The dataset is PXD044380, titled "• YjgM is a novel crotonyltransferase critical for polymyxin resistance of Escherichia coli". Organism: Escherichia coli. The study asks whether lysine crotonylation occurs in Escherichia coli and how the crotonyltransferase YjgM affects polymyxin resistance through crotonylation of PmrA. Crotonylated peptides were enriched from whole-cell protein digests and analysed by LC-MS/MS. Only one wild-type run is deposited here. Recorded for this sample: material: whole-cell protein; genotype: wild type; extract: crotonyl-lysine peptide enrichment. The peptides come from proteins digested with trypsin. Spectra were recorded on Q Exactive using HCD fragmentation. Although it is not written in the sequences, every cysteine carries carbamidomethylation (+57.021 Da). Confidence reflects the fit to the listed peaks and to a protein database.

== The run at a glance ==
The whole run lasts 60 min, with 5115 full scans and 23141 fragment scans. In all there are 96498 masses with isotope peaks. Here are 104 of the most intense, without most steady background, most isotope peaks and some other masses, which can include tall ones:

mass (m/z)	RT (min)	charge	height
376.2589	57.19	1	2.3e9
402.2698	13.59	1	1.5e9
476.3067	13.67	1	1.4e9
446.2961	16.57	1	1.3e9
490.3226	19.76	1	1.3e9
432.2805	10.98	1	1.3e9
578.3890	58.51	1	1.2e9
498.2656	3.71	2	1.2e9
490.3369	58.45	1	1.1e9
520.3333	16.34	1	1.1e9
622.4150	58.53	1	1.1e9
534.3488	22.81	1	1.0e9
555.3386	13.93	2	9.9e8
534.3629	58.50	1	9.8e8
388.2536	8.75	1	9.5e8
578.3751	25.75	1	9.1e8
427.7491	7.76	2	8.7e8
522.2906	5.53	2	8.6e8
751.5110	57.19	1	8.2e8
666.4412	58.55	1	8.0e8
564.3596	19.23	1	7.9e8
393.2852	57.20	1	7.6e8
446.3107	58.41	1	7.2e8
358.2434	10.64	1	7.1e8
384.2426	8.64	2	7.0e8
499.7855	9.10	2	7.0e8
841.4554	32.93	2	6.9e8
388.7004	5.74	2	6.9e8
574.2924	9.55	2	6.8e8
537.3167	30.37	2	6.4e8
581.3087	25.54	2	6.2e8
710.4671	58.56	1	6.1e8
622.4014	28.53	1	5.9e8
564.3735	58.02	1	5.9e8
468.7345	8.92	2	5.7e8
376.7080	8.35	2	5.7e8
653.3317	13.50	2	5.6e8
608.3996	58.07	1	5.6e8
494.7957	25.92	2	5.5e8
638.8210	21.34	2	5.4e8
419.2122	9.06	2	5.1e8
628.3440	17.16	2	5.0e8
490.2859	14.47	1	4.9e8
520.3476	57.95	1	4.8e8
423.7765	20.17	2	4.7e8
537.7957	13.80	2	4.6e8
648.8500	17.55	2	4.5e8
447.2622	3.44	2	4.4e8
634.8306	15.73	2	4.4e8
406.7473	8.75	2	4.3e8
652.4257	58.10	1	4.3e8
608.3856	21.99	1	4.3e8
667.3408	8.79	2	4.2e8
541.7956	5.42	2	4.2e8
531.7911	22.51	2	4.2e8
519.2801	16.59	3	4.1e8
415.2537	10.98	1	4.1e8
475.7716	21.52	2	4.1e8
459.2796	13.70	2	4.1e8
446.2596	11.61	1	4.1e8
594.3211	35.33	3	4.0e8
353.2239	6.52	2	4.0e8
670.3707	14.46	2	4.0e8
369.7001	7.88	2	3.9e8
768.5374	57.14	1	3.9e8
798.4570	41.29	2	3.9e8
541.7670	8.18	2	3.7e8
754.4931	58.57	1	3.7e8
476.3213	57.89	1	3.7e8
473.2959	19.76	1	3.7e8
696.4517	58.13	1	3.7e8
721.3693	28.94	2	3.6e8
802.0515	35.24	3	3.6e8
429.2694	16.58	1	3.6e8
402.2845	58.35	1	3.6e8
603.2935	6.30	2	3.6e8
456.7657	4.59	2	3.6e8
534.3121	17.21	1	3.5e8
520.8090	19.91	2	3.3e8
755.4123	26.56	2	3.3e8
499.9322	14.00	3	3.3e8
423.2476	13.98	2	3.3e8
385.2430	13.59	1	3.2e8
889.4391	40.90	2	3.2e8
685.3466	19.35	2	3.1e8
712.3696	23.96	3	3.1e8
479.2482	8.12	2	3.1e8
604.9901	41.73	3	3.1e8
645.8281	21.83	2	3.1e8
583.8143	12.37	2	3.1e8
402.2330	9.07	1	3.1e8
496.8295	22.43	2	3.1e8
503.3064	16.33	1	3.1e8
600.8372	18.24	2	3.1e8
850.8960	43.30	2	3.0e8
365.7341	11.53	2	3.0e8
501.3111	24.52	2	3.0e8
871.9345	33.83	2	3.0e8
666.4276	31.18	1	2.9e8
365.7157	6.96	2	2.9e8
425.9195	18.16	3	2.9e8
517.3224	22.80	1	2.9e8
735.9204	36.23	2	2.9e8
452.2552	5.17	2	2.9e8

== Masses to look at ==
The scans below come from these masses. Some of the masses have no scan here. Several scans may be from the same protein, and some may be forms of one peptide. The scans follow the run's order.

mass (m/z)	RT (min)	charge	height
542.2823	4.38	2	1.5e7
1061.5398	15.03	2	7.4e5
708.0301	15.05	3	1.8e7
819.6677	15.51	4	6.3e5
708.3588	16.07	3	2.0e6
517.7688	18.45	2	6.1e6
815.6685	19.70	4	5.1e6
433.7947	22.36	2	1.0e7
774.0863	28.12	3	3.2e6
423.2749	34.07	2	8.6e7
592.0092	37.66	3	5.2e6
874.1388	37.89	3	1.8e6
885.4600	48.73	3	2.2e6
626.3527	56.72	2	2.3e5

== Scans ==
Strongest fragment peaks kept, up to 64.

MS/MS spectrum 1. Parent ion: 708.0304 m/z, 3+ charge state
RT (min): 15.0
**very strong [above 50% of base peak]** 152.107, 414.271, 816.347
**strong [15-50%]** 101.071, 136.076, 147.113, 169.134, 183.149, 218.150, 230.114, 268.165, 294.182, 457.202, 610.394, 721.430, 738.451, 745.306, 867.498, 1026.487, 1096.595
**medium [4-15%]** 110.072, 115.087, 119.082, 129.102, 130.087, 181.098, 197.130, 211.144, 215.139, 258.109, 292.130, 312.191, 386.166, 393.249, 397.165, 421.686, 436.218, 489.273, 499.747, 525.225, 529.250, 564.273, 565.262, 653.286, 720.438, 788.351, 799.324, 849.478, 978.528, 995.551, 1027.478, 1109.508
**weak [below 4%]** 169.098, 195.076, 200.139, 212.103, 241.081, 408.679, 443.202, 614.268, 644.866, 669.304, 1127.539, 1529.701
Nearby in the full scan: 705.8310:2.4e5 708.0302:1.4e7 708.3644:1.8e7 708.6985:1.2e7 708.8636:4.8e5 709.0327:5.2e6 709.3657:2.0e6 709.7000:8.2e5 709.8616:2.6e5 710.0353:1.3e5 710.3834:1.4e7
Peaks accounted for: y1 = 147.113, y2 = 218.150, y4 = 414.271, y5 = 610.394, y6 = 738.451, y7 = 867.498, y8 = 995.551, y9 = 1096.595, b2 = 292.130, b5 = 614.268, b6 = 745.306, b7 = 816.347, b7^2 = 408.679, b8^2 = 457.202, b9 = 1026.487, b10 = 1127.539, b10^2 = 564.273, y1-H2O = 129.102, y1-NH3 = 130.087, y2-H2O = 200.139, y6-NH3 = 721.430, y7-H2O = 849.478, y8-NH3 = 978.528, y8-H2O^2 = 489.273, y11-H2O^2 = 644.866, b7-NH3 = 799.324, b10-H2O = 1109.508, a7 = 788.351, internal-AP = 169.098, internal-PV-CO = 169.134, internal-PL-CO = 183.149, internal-PV = 197.130, internal-PL = 211.144, internal-TQ-H2O = 212.103, internal-LT = 215.139, internal-TQ = 230.114, internal-QE = 258.109, internal-PVA = 268.165, internal-K[+68.0262]P = 294.182, internal-PLT = 312.191, internal-QEQ = 386.166, internal-K[+68.0262]PV = 393.249, internal-HGMA = 397.165, imm(Q) = 101.071, imm(H) = 110.072, imm(Y) = 136.076
Candidate sequences:
  YQQHGMAPLTQEQK[+68.0262]PVAK | 0.99
Protein: Cell division protein FtsZ (ftsZ, P0A9A8)

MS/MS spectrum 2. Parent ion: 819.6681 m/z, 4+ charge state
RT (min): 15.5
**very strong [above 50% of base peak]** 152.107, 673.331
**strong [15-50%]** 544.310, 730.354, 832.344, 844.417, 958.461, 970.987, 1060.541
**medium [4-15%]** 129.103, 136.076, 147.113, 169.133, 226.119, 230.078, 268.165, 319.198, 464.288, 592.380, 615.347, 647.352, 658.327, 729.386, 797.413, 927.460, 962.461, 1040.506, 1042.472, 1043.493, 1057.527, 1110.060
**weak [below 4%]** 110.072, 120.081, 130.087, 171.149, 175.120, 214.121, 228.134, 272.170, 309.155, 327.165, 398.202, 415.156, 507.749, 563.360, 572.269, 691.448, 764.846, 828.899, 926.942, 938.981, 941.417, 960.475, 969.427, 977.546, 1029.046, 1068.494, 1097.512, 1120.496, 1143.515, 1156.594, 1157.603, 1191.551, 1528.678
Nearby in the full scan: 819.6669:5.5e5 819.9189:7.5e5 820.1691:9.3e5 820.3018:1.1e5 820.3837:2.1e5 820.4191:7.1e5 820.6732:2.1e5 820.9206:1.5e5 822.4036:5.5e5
Peaks accounted for: y1 = 147.113, y3 = 319.198, y5 = 544.310, y6 = 615.347, y7 = 729.386, y8 = 844.417, y9 = 958.461, y10 = 1057.527, y11 = 1156.594, b7 = 832.344, b9 = 1042.472, b10 = 1143.515, b10^2 = 572.269, b13 = 1528.678, b13^2 = 764.846, b14^2 = 828.899, b16^2 = 926.942, b17^2 = 962.461, b18^2 = 1060.541, b19^2 = 1110.060, y1-H2O = 129.103, y1-NH3 = 130.087, y9-NH3 = 941.417, y10-NH3 = 1040.506, internal-PQ = 226.119, internal-ND = 230.078, internal-AK[+68.0262] = 268.165, internal-PQT-H2O = 309.155, internal-PQT = 327.165, internal-APQT = 398.202, internal-NDNA = 415.156, internal-PVAK[+68.0262] = 464.288, internal-PVAK[+68.0262]V = 563.360, imm(H) = 110.072, imm(Y) = 136.076, y11+i = 1157.603
Candidate sequences:
  YQQHGM[+15.9949]APLTQEQKPVAK[+68.0262]VVNDNAPQTAK | 0.98
Protein: Cell division protein FtsZ (ftsZ, P0A9A8)

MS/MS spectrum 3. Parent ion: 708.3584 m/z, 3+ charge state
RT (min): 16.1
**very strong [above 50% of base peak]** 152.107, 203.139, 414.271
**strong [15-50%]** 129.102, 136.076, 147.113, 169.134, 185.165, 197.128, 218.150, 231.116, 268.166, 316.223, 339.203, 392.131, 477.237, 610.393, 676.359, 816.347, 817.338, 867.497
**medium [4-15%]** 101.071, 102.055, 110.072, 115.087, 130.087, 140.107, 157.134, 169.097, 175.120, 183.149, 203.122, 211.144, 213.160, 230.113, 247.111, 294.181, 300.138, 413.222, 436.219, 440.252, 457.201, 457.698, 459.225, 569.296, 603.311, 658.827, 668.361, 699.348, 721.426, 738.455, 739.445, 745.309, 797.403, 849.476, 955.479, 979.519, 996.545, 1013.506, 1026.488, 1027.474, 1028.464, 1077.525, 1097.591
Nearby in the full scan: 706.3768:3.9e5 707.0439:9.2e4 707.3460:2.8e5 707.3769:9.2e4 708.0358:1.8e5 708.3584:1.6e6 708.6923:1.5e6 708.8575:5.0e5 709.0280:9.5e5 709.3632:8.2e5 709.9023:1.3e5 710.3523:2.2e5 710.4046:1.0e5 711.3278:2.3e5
Compared with scan 1, this peptide measures about 0.98 Da heavier. The peaks in common include scan 1's b8^2, b9, y1, y2, y4, y5, y6 and y7. Shifted by that mass: scan 1's y8 to 996.545, y9 to 1097.591.
Peaks accounted for: y1 = 147.113, y2 = 218.150, y4 = 414.271, y5 = 610.393, y6 = 738.455, y7 = 867.497, y8 = 996.545, y9 = 1097.591, b6 = 745.309, b7 = 816.347, b8^2 = 457.201, b9 = 1026.488, y1-H2O = 129.102, y1-NH3 = 130.087, y6-NH3 = 721.426, y7-H2O = 849.476, y8-NH3 = 979.519, internal-PVA = 268.166, internal-MAP = 300.138, internal-MAPL = 413.222, imm(Q) = 101.071, imm(E) = 102.055, imm(H) = 110.072, imm(Y) = 136.076, b8^2+i = 457.698
Candidate sequences:
  YQQHGMAPLTQ[+0.9840]EQK[+68.0262]PVAK | 0.90
Protein: Cell division protein FtsZ (ftsZ, P0A9A8)

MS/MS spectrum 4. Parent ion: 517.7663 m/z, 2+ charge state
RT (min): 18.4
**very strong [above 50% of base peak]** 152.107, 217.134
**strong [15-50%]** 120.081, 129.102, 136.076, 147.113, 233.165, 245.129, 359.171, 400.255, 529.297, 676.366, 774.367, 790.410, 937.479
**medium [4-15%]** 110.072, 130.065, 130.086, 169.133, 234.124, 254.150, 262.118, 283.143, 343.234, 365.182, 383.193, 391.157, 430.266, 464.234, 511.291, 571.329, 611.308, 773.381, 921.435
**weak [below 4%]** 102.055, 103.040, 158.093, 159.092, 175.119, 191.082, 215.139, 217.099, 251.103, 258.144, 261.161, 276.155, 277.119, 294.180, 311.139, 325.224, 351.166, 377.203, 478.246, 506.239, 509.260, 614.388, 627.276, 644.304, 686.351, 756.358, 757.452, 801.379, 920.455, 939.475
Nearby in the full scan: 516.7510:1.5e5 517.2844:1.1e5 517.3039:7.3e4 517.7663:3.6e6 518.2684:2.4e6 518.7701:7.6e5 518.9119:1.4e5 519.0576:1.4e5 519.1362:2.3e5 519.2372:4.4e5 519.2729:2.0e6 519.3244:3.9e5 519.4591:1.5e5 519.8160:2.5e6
Peaks accounted for: y1 = 147.113, y2 = 343.234, y3 = 400.255, y4 = 529.297, y5 = 676.366, y6 = 790.410, y7 = 937.479, b2 = 245.129, b3 = 359.171, b4 = 506.239, y1-H2O = 129.102, y1-NH3 = 130.086, y2-H2O = 325.224, y4-H2O = 511.291, y6-NH3 = 773.381, y7-NH3 = 920.455, a2 = 217.134, a4 = 478.246, precursor-NH3^2 = 509.260, internal-FN-CO = 234.124, internal-GK[+68.0262] = 254.150, internal-FN = 262.118, internal-FE = 277.119, internal-EGK[+68.0262]-H2O = 365.182, internal-EGK[+68.0262] = 383.193, imm(E) = 102.055, imm(F) = 120.081
Candidate sequences:
  PFNFEGK[+68.0262]K | 0.90
Protein: Cell division protein FtsZ (ftsZ, P0A9A8)

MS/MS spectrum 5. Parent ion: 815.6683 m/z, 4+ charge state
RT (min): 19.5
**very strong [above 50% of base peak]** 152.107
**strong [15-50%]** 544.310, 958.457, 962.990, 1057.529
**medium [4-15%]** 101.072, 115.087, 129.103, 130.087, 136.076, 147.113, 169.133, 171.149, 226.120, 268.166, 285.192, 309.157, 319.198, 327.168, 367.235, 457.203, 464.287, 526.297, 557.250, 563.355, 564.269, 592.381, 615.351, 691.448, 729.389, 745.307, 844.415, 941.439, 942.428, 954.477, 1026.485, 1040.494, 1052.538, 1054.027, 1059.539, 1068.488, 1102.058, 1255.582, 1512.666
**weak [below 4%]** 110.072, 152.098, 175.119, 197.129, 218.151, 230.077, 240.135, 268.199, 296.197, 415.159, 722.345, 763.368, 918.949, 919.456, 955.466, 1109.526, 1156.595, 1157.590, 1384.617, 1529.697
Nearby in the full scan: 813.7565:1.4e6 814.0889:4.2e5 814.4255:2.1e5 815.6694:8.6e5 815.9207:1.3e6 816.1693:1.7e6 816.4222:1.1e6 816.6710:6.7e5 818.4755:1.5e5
Against scan 2, the neutral mass is about 16.00 Da lighter. The peaks in common include that scan's y3, y5, y6, y7, y8, y9, y10 and y11. Moved by the same mass, divided by the ion's charge: scan 2's b9 to 1026.485, b10^2 to 564.269, b16^2 to 918.949, b17^2 to 954.477, b18^2 to 1052.538.
Peaks accounted for: y1 = 147.113, y2 = 218.151, y3 = 319.198, y5 = 544.310, y6 = 615.351, y7 = 729.389, y8 = 844.415, y9 = 958.457, y10 = 1057.529, y11 = 1156.595, b4 = 557.250, b6 = 745.307, b8^2 = 457.203, b9 = 1026.485, b10^2 = 564.269, b11 = 1255.582, b12 = 1384.617, b16^2 = 918.949, b17^2 = 954.477, b18^2 = 1052.538, b19^2 = 1102.058, y1-H2O = 129.103, y1-NH3 = 130.087, y5-H2O = 526.297, y9-NH3 = 941.439, y10-NH3 = 1040.494, b10-H2O = 1109.526, internal-PV-CO = 169.133, internal-PV = 197.129, internal-PQ = 226.120, internal-ND = 230.077, internal-AK[+68.0262] = 268.166, internal-K[+68.0262]V = 296.197, internal-PQT-H2O = 309.157, internal-PQT = 327.168, internal-VAK[+68.0262] = 367.235, internal-NDNA = 415.159, internal-PVAK[+68.0262] = 464.287, internal-PVAK[+68.0262]V = 563.355, imm(Q) = 101.072, imm(H) = 110.072, imm(Y) = 136.076, b16^2+i = 919.456, y11+i = 1157.590
Candidate sequences:
  YQQHGMAPLTQEQKPVAK[+68.0262]VVNDNAPQTAK | 0.99
Protein: Cell division protein FtsZ (ftsZ, P0A9A8)

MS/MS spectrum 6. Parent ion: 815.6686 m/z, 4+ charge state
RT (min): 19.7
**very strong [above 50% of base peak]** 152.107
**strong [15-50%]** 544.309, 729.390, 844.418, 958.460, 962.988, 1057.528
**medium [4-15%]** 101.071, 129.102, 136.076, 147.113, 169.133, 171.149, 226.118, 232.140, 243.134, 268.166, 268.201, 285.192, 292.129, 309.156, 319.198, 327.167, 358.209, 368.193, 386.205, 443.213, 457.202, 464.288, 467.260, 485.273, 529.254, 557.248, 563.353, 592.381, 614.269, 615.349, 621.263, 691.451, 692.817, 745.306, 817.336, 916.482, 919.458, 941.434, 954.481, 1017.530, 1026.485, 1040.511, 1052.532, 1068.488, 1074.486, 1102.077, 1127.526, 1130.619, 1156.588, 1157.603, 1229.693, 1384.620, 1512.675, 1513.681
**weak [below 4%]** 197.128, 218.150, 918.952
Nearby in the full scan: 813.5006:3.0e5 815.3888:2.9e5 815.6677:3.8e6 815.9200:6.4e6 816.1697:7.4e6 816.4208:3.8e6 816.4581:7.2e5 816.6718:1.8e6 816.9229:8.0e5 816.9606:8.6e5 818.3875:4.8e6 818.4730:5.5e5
Same precursor as scan 5 and at about the same time. Shared peaks include scan 5's y3, y5, y6, y7, y8, y9, y10 and y11.
Peaks accounted for: y1 = 147.113, y2 = 218.150, y3 = 319.198, y5 = 544.309, y6 = 615.349, y7 = 729.390, y8 = 844.418, y9 = 958.460, y10 = 1057.528, y11 = 1156.588, b2 = 292.129, b4 = 557.248, b5 = 614.269, b6 = 745.306, b8^2 = 457.202, b9 = 1026.485, b10 = 1127.526, b12 = 1384.620, b12^2 = 692.817, b13 = 1512.675, b16^2 = 918.952, b17^2 = 954.481, b18^2 = 1052.532, b19^2 = 1102.077, y1-H2O = 129.102, y9-NH3 = 941.434, y10-NH3 = 1040.511, a4 = 529.254, internal-PV-CO = 169.133, internal-PV = 197.128, internal-PQ = 226.118, internal-AK[+68.0262] = 268.166, internal-PQT-H2O = 309.156, internal-PQT = 327.167, internal-EQK-H2O = 368.193, internal-EQK = 386.205, internal-PVAK[+68.0262] = 464.288, internal-PVAK[+68.0262]V = 563.353, imm(Q) = 101.071, imm(Y) = 136.076, b16^2+i = 919.458, b13+i = 1513.681
Candidate sequences:
  YQQHGMAPLTQEQKPVAK[+68.0262]VVNDNAPQTAK | 0.98
Protein: Cell division protein FtsZ (ftsZ, P0A9A8)

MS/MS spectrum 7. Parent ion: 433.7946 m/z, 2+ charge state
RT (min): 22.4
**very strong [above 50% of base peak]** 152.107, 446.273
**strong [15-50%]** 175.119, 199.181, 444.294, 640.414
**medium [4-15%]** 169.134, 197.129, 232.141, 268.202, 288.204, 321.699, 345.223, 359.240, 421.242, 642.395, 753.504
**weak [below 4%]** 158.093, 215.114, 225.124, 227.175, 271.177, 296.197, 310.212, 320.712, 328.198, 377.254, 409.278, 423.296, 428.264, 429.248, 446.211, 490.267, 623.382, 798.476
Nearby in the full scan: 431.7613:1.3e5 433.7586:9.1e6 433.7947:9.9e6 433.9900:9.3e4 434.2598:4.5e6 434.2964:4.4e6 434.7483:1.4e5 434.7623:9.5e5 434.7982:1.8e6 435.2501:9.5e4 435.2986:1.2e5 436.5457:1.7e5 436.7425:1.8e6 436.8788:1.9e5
Peaks accounted for: y1 = 175.119, y2 = 232.141, y3 = 345.223, y4 = 444.294, y5 = 640.414, y5^2 = 320.712, y6 = 753.504, y6^2 = 377.254, b2 = 227.175, b3 = 423.296, y1-NH3 = 158.093, y2-NH3 = 215.114, y3-NH3 = 328.198, y5-NH3 = 623.382, a2 = 199.181, internal-LK[+68.0262]V = 409.278
Candidate sequences:
  LLK[+68.0262]VLGR | 0.99
Protein: Cell division protein FtsZ (ftsZ, P0A9A8)

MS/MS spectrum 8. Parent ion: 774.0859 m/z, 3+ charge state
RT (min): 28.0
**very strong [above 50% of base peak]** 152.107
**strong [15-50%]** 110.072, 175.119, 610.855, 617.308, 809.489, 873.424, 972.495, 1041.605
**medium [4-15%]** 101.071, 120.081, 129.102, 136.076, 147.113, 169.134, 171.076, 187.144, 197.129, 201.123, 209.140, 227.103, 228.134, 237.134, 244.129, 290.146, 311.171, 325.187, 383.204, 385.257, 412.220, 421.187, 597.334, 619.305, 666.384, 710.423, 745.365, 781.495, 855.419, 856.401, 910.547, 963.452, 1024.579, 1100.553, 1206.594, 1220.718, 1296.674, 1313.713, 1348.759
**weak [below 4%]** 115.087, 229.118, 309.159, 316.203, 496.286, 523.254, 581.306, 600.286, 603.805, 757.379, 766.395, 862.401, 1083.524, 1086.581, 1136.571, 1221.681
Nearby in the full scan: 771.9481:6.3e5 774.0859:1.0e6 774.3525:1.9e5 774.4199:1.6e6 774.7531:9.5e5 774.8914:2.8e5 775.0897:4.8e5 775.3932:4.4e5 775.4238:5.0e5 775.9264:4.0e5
Peaks accounted for: y1 = 175.119, y2 = 290.146, y3 = 421.187, y5 = 617.308, y5^2 = 309.159, y6 = 745.365, y7 = 873.424, y8 = 972.495, y9 = 1100.553, y10 = 1296.674, b3 = 383.204, b4 = 496.286, b5 = 597.334, b6 = 710.423, b7 = 809.489, b9 = 1024.579, b10^2 = 610.855, b11 = 1348.759, y5-NH3 = 600.286, y7-H2O = 855.419, y7-NH3 = 856.401, y9-NH3 = 1083.524, b2-NH3 = 237.134, a7 = 781.495, internal-PV-CO = 169.134, internal-PV = 197.129, internal-VT = 201.123, internal-PE = 227.103, internal-QV = 228.134, internal-NK[+68.0262] = 311.171, internal-K[+68.0262]Q = 325.187, internal-TNK[+68.0262] = 412.220, imm(Q) = 101.071
Candidate sequences:
  RPEITLVTNK[+68.0262]QVQQPVMDR | 0.99
Protein: Cell division protein FtsZ (ftsZ, P0A9A8)

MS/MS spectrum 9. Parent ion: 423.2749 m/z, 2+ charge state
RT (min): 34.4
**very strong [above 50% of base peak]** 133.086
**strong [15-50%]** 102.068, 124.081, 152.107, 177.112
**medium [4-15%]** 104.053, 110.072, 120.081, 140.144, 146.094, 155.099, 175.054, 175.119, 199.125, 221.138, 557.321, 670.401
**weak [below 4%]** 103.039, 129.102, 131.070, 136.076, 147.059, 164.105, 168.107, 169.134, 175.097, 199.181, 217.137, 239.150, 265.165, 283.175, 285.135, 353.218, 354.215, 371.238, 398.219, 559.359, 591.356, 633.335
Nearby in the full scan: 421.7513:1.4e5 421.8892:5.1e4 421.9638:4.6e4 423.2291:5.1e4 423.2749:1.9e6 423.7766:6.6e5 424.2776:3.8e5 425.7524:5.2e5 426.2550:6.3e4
Peaks accounted for: none
Candidate sequences: unknown

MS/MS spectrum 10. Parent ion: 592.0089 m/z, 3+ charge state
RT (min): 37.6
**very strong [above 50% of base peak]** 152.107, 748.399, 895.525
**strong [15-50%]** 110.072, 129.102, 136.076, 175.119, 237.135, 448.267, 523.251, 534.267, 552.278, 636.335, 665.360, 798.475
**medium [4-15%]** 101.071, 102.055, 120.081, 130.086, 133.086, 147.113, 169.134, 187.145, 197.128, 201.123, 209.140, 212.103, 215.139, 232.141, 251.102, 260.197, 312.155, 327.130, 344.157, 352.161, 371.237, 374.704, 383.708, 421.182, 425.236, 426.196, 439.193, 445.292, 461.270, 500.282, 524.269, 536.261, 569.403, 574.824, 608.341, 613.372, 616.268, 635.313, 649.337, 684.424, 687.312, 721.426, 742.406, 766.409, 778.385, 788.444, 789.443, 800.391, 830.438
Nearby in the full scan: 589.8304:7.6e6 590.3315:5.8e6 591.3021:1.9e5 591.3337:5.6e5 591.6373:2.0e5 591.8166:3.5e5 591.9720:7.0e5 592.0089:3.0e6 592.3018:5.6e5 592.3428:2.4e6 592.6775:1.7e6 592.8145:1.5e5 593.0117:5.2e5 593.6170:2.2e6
Peaks accounted for: y1 = 147.113, y2 = 260.197, y3^2 = 187.145, y4 = 569.403, y5 = 684.424, y6 = 798.475, y7 = 895.525, y7^2 = 448.267, b2 = 237.135, b3 = 352.161, b4 = 439.193, b5 = 552.278, b6 = 665.360, b7 = 766.409, b7^2 = 383.708, y1-H2O = 129.102, y1-NH3 = 130.086, b4-H2O = 421.182, b5-H2O = 534.267, b7-H2O = 748.399, b7-H2O^2 = 374.704, a2 = 209.140, internal-IT-H2O = 197.128, internal-SL = 201.123, internal-PN = 212.103, internal-IT = 215.139, internal-DK[+68.0262] = 312.155, internal-PND = 327.130, internal-DK[+68.0262]L = 425.236, internal-NDK[+68.0262] = 426.196, internal-PNDK[+68.0262] = 523.251, internal-PNDK[+68.0262]L = 636.335, imm(H) = 110.072
Candidate sequences:
  HVDSLITIPNDK[+68.0262]LLK | 0.99
Protein: Cell division protein FtsZ (ftsZ, P0A9A8)

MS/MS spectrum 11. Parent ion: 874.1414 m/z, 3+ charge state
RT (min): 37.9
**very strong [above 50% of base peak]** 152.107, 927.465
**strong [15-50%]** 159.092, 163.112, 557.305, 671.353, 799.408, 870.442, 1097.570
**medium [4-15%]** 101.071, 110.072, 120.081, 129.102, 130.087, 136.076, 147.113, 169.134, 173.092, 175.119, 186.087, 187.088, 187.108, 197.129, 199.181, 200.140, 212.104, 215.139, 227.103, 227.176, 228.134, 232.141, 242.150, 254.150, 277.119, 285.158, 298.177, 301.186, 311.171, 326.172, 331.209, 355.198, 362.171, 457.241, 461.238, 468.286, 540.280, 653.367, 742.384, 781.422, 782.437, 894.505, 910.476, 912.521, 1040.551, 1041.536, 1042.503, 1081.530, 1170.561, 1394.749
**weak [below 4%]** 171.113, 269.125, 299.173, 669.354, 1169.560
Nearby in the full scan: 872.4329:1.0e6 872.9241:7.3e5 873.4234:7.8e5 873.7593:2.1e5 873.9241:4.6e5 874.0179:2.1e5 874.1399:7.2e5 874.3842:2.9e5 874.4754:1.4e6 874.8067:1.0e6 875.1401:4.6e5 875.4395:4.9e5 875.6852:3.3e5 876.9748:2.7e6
Peaks accounted for: y1 = 175.119, y2 = 232.141, y3 = 331.209, y5 = 557.305, y6 = 671.353, y7 = 742.384, y8 = 799.408, y9 = 870.442, y10 = 927.465, y11 = 1040.551, y12 = 1097.570, y14 = 1394.749, b2 = 173.092, b5 = 457.241, b9 = 912.521, b3-H2O = 254.150, b4-H2O = 311.171, b6-H2O = 540.280, b7-H2O = 653.367, b8-H2O = 781.422, b9-H2O = 894.505, internal-AV = 171.113, internal-GQ = 186.087, internal-TI-H2O = 197.129, internal-NP = 212.104, internal-TI = 215.139, internal-PE = 227.103, internal-AVG = 228.134, internal-IQ = 242.150, internal-VGQ = 285.158, internal-TK[+68.0262] = 298.177, internal-QIG = 299.173, internal-PEV = 326.172, internal-TK[+68.0262]G = 355.198, internal-GITK[+68.0262] = 468.286, imm(Q) = 101.071
Candidate sequences:
  TAVGQTIQIGSGITK[+68.0262]GLGAGANPEVGR | 0.99
Protein: Cell division protein FtsZ (ftsZ, P0A9A8)

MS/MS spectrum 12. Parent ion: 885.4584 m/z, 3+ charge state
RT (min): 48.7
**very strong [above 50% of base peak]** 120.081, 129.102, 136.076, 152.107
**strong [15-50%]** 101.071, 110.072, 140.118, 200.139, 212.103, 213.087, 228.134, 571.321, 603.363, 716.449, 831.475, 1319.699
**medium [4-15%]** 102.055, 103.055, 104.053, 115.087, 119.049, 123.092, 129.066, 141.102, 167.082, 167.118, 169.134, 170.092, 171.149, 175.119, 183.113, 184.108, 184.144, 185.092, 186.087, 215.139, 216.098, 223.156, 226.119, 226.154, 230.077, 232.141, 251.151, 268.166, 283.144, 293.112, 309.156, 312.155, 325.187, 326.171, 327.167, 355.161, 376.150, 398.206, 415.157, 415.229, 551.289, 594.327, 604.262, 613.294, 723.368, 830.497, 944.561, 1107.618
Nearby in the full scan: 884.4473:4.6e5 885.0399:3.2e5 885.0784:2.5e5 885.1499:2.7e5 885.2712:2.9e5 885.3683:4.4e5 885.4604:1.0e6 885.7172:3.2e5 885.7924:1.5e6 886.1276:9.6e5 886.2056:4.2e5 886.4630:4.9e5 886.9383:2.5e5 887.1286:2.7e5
Peaks accounted for: y1 = 175.119, y5 = 603.363, y6 = 716.449, y7 = 831.475, y8 = 944.561, y9 = 1107.618, y11 = 1319.699, b6 = 613.294, a2 = 171.149, internal-PQT-H2O = 309.156, internal-DIP = 326.171, internal-PQT = 327.167, internal-PDY = 376.150, internal-APQT = 398.206, internal-NDNA = 415.157, internal-PQTAK[+68.0262] = 594.327, internal-PDYLD = 604.262, internal-PQTAK[+68.0262]E = 723.368, imm(Q) = 101.071, imm(E) = 102.055, imm(F) = 120.081, imm(Y) = 136.076
Candidate sequences:
  VVNDNAPQTAK[+68.0262]EPDYLDIPAFLR | 0.90
Protein: Cell division protein FtsZ (ftsZ, P0A9A8)

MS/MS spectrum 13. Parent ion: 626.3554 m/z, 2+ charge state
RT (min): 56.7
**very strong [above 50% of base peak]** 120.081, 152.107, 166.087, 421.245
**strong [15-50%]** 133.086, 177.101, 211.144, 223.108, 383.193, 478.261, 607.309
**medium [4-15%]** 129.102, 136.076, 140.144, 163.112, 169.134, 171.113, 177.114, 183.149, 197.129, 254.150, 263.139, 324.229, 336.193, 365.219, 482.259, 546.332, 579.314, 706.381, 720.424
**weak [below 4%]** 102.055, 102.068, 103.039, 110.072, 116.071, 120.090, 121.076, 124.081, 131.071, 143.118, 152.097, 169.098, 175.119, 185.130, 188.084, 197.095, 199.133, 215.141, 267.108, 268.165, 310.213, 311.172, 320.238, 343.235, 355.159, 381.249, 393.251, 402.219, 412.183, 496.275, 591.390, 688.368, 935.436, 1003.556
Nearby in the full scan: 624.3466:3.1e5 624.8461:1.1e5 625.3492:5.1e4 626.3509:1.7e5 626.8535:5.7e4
Peaks accounted for: none
Candidate sequences: no confident match

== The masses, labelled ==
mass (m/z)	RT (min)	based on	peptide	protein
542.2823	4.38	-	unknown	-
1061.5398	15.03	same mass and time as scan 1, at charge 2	YQQHGMAPLTQEQK[+68.0262]PVAK	ftsZ
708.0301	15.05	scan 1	YQQHGMAPLTQEQK[+68.0262]PVAK	ftsZ
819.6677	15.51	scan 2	YQQHGM[+15.9949]APLTQEQKPVAK[+68.0262]VVNDNAPQTAK	ftsZ
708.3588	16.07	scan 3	YQQHGMAPLTQ[+0.9840]EQK[+68.0262]PVAK	ftsZ
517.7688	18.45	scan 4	PFNFEGK[+68.0262]K	ftsZ
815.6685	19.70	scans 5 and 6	YQQHGMAPLTQEQKPVAK[+68.0262]VVNDNAPQTAK	ftsZ
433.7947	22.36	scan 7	LLK[+68.0262]VLGR	ftsZ
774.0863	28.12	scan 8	RPEITLVTNK[+68.0262]QVQQPVMDR	ftsZ
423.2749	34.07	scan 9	likely an ethoxylated polymer, one of a series 44.026 Da apart in neutral mass	-
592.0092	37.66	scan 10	HVDSLITIPNDK[+68.0262]LLK	ftsZ
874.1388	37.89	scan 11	TAVGQTIQIGSGITK[+68.0262]GLGAGANPEVGR	ftsZ
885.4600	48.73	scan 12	VVNDNAPQTAK[+68.0262]EPDYLDIPAFLR	ftsZ
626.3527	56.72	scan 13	unknown	-

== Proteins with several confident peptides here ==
- Scans 1, 2, 3, 4, 5, 6, 7, 8, 10, 11 and 12: 8 peptides of Cell division protein FtsZ (ftsZ, P0A9A8). These scans cover residues 52-78, 134-141, 156-174 and 320-379 of its 383 residues.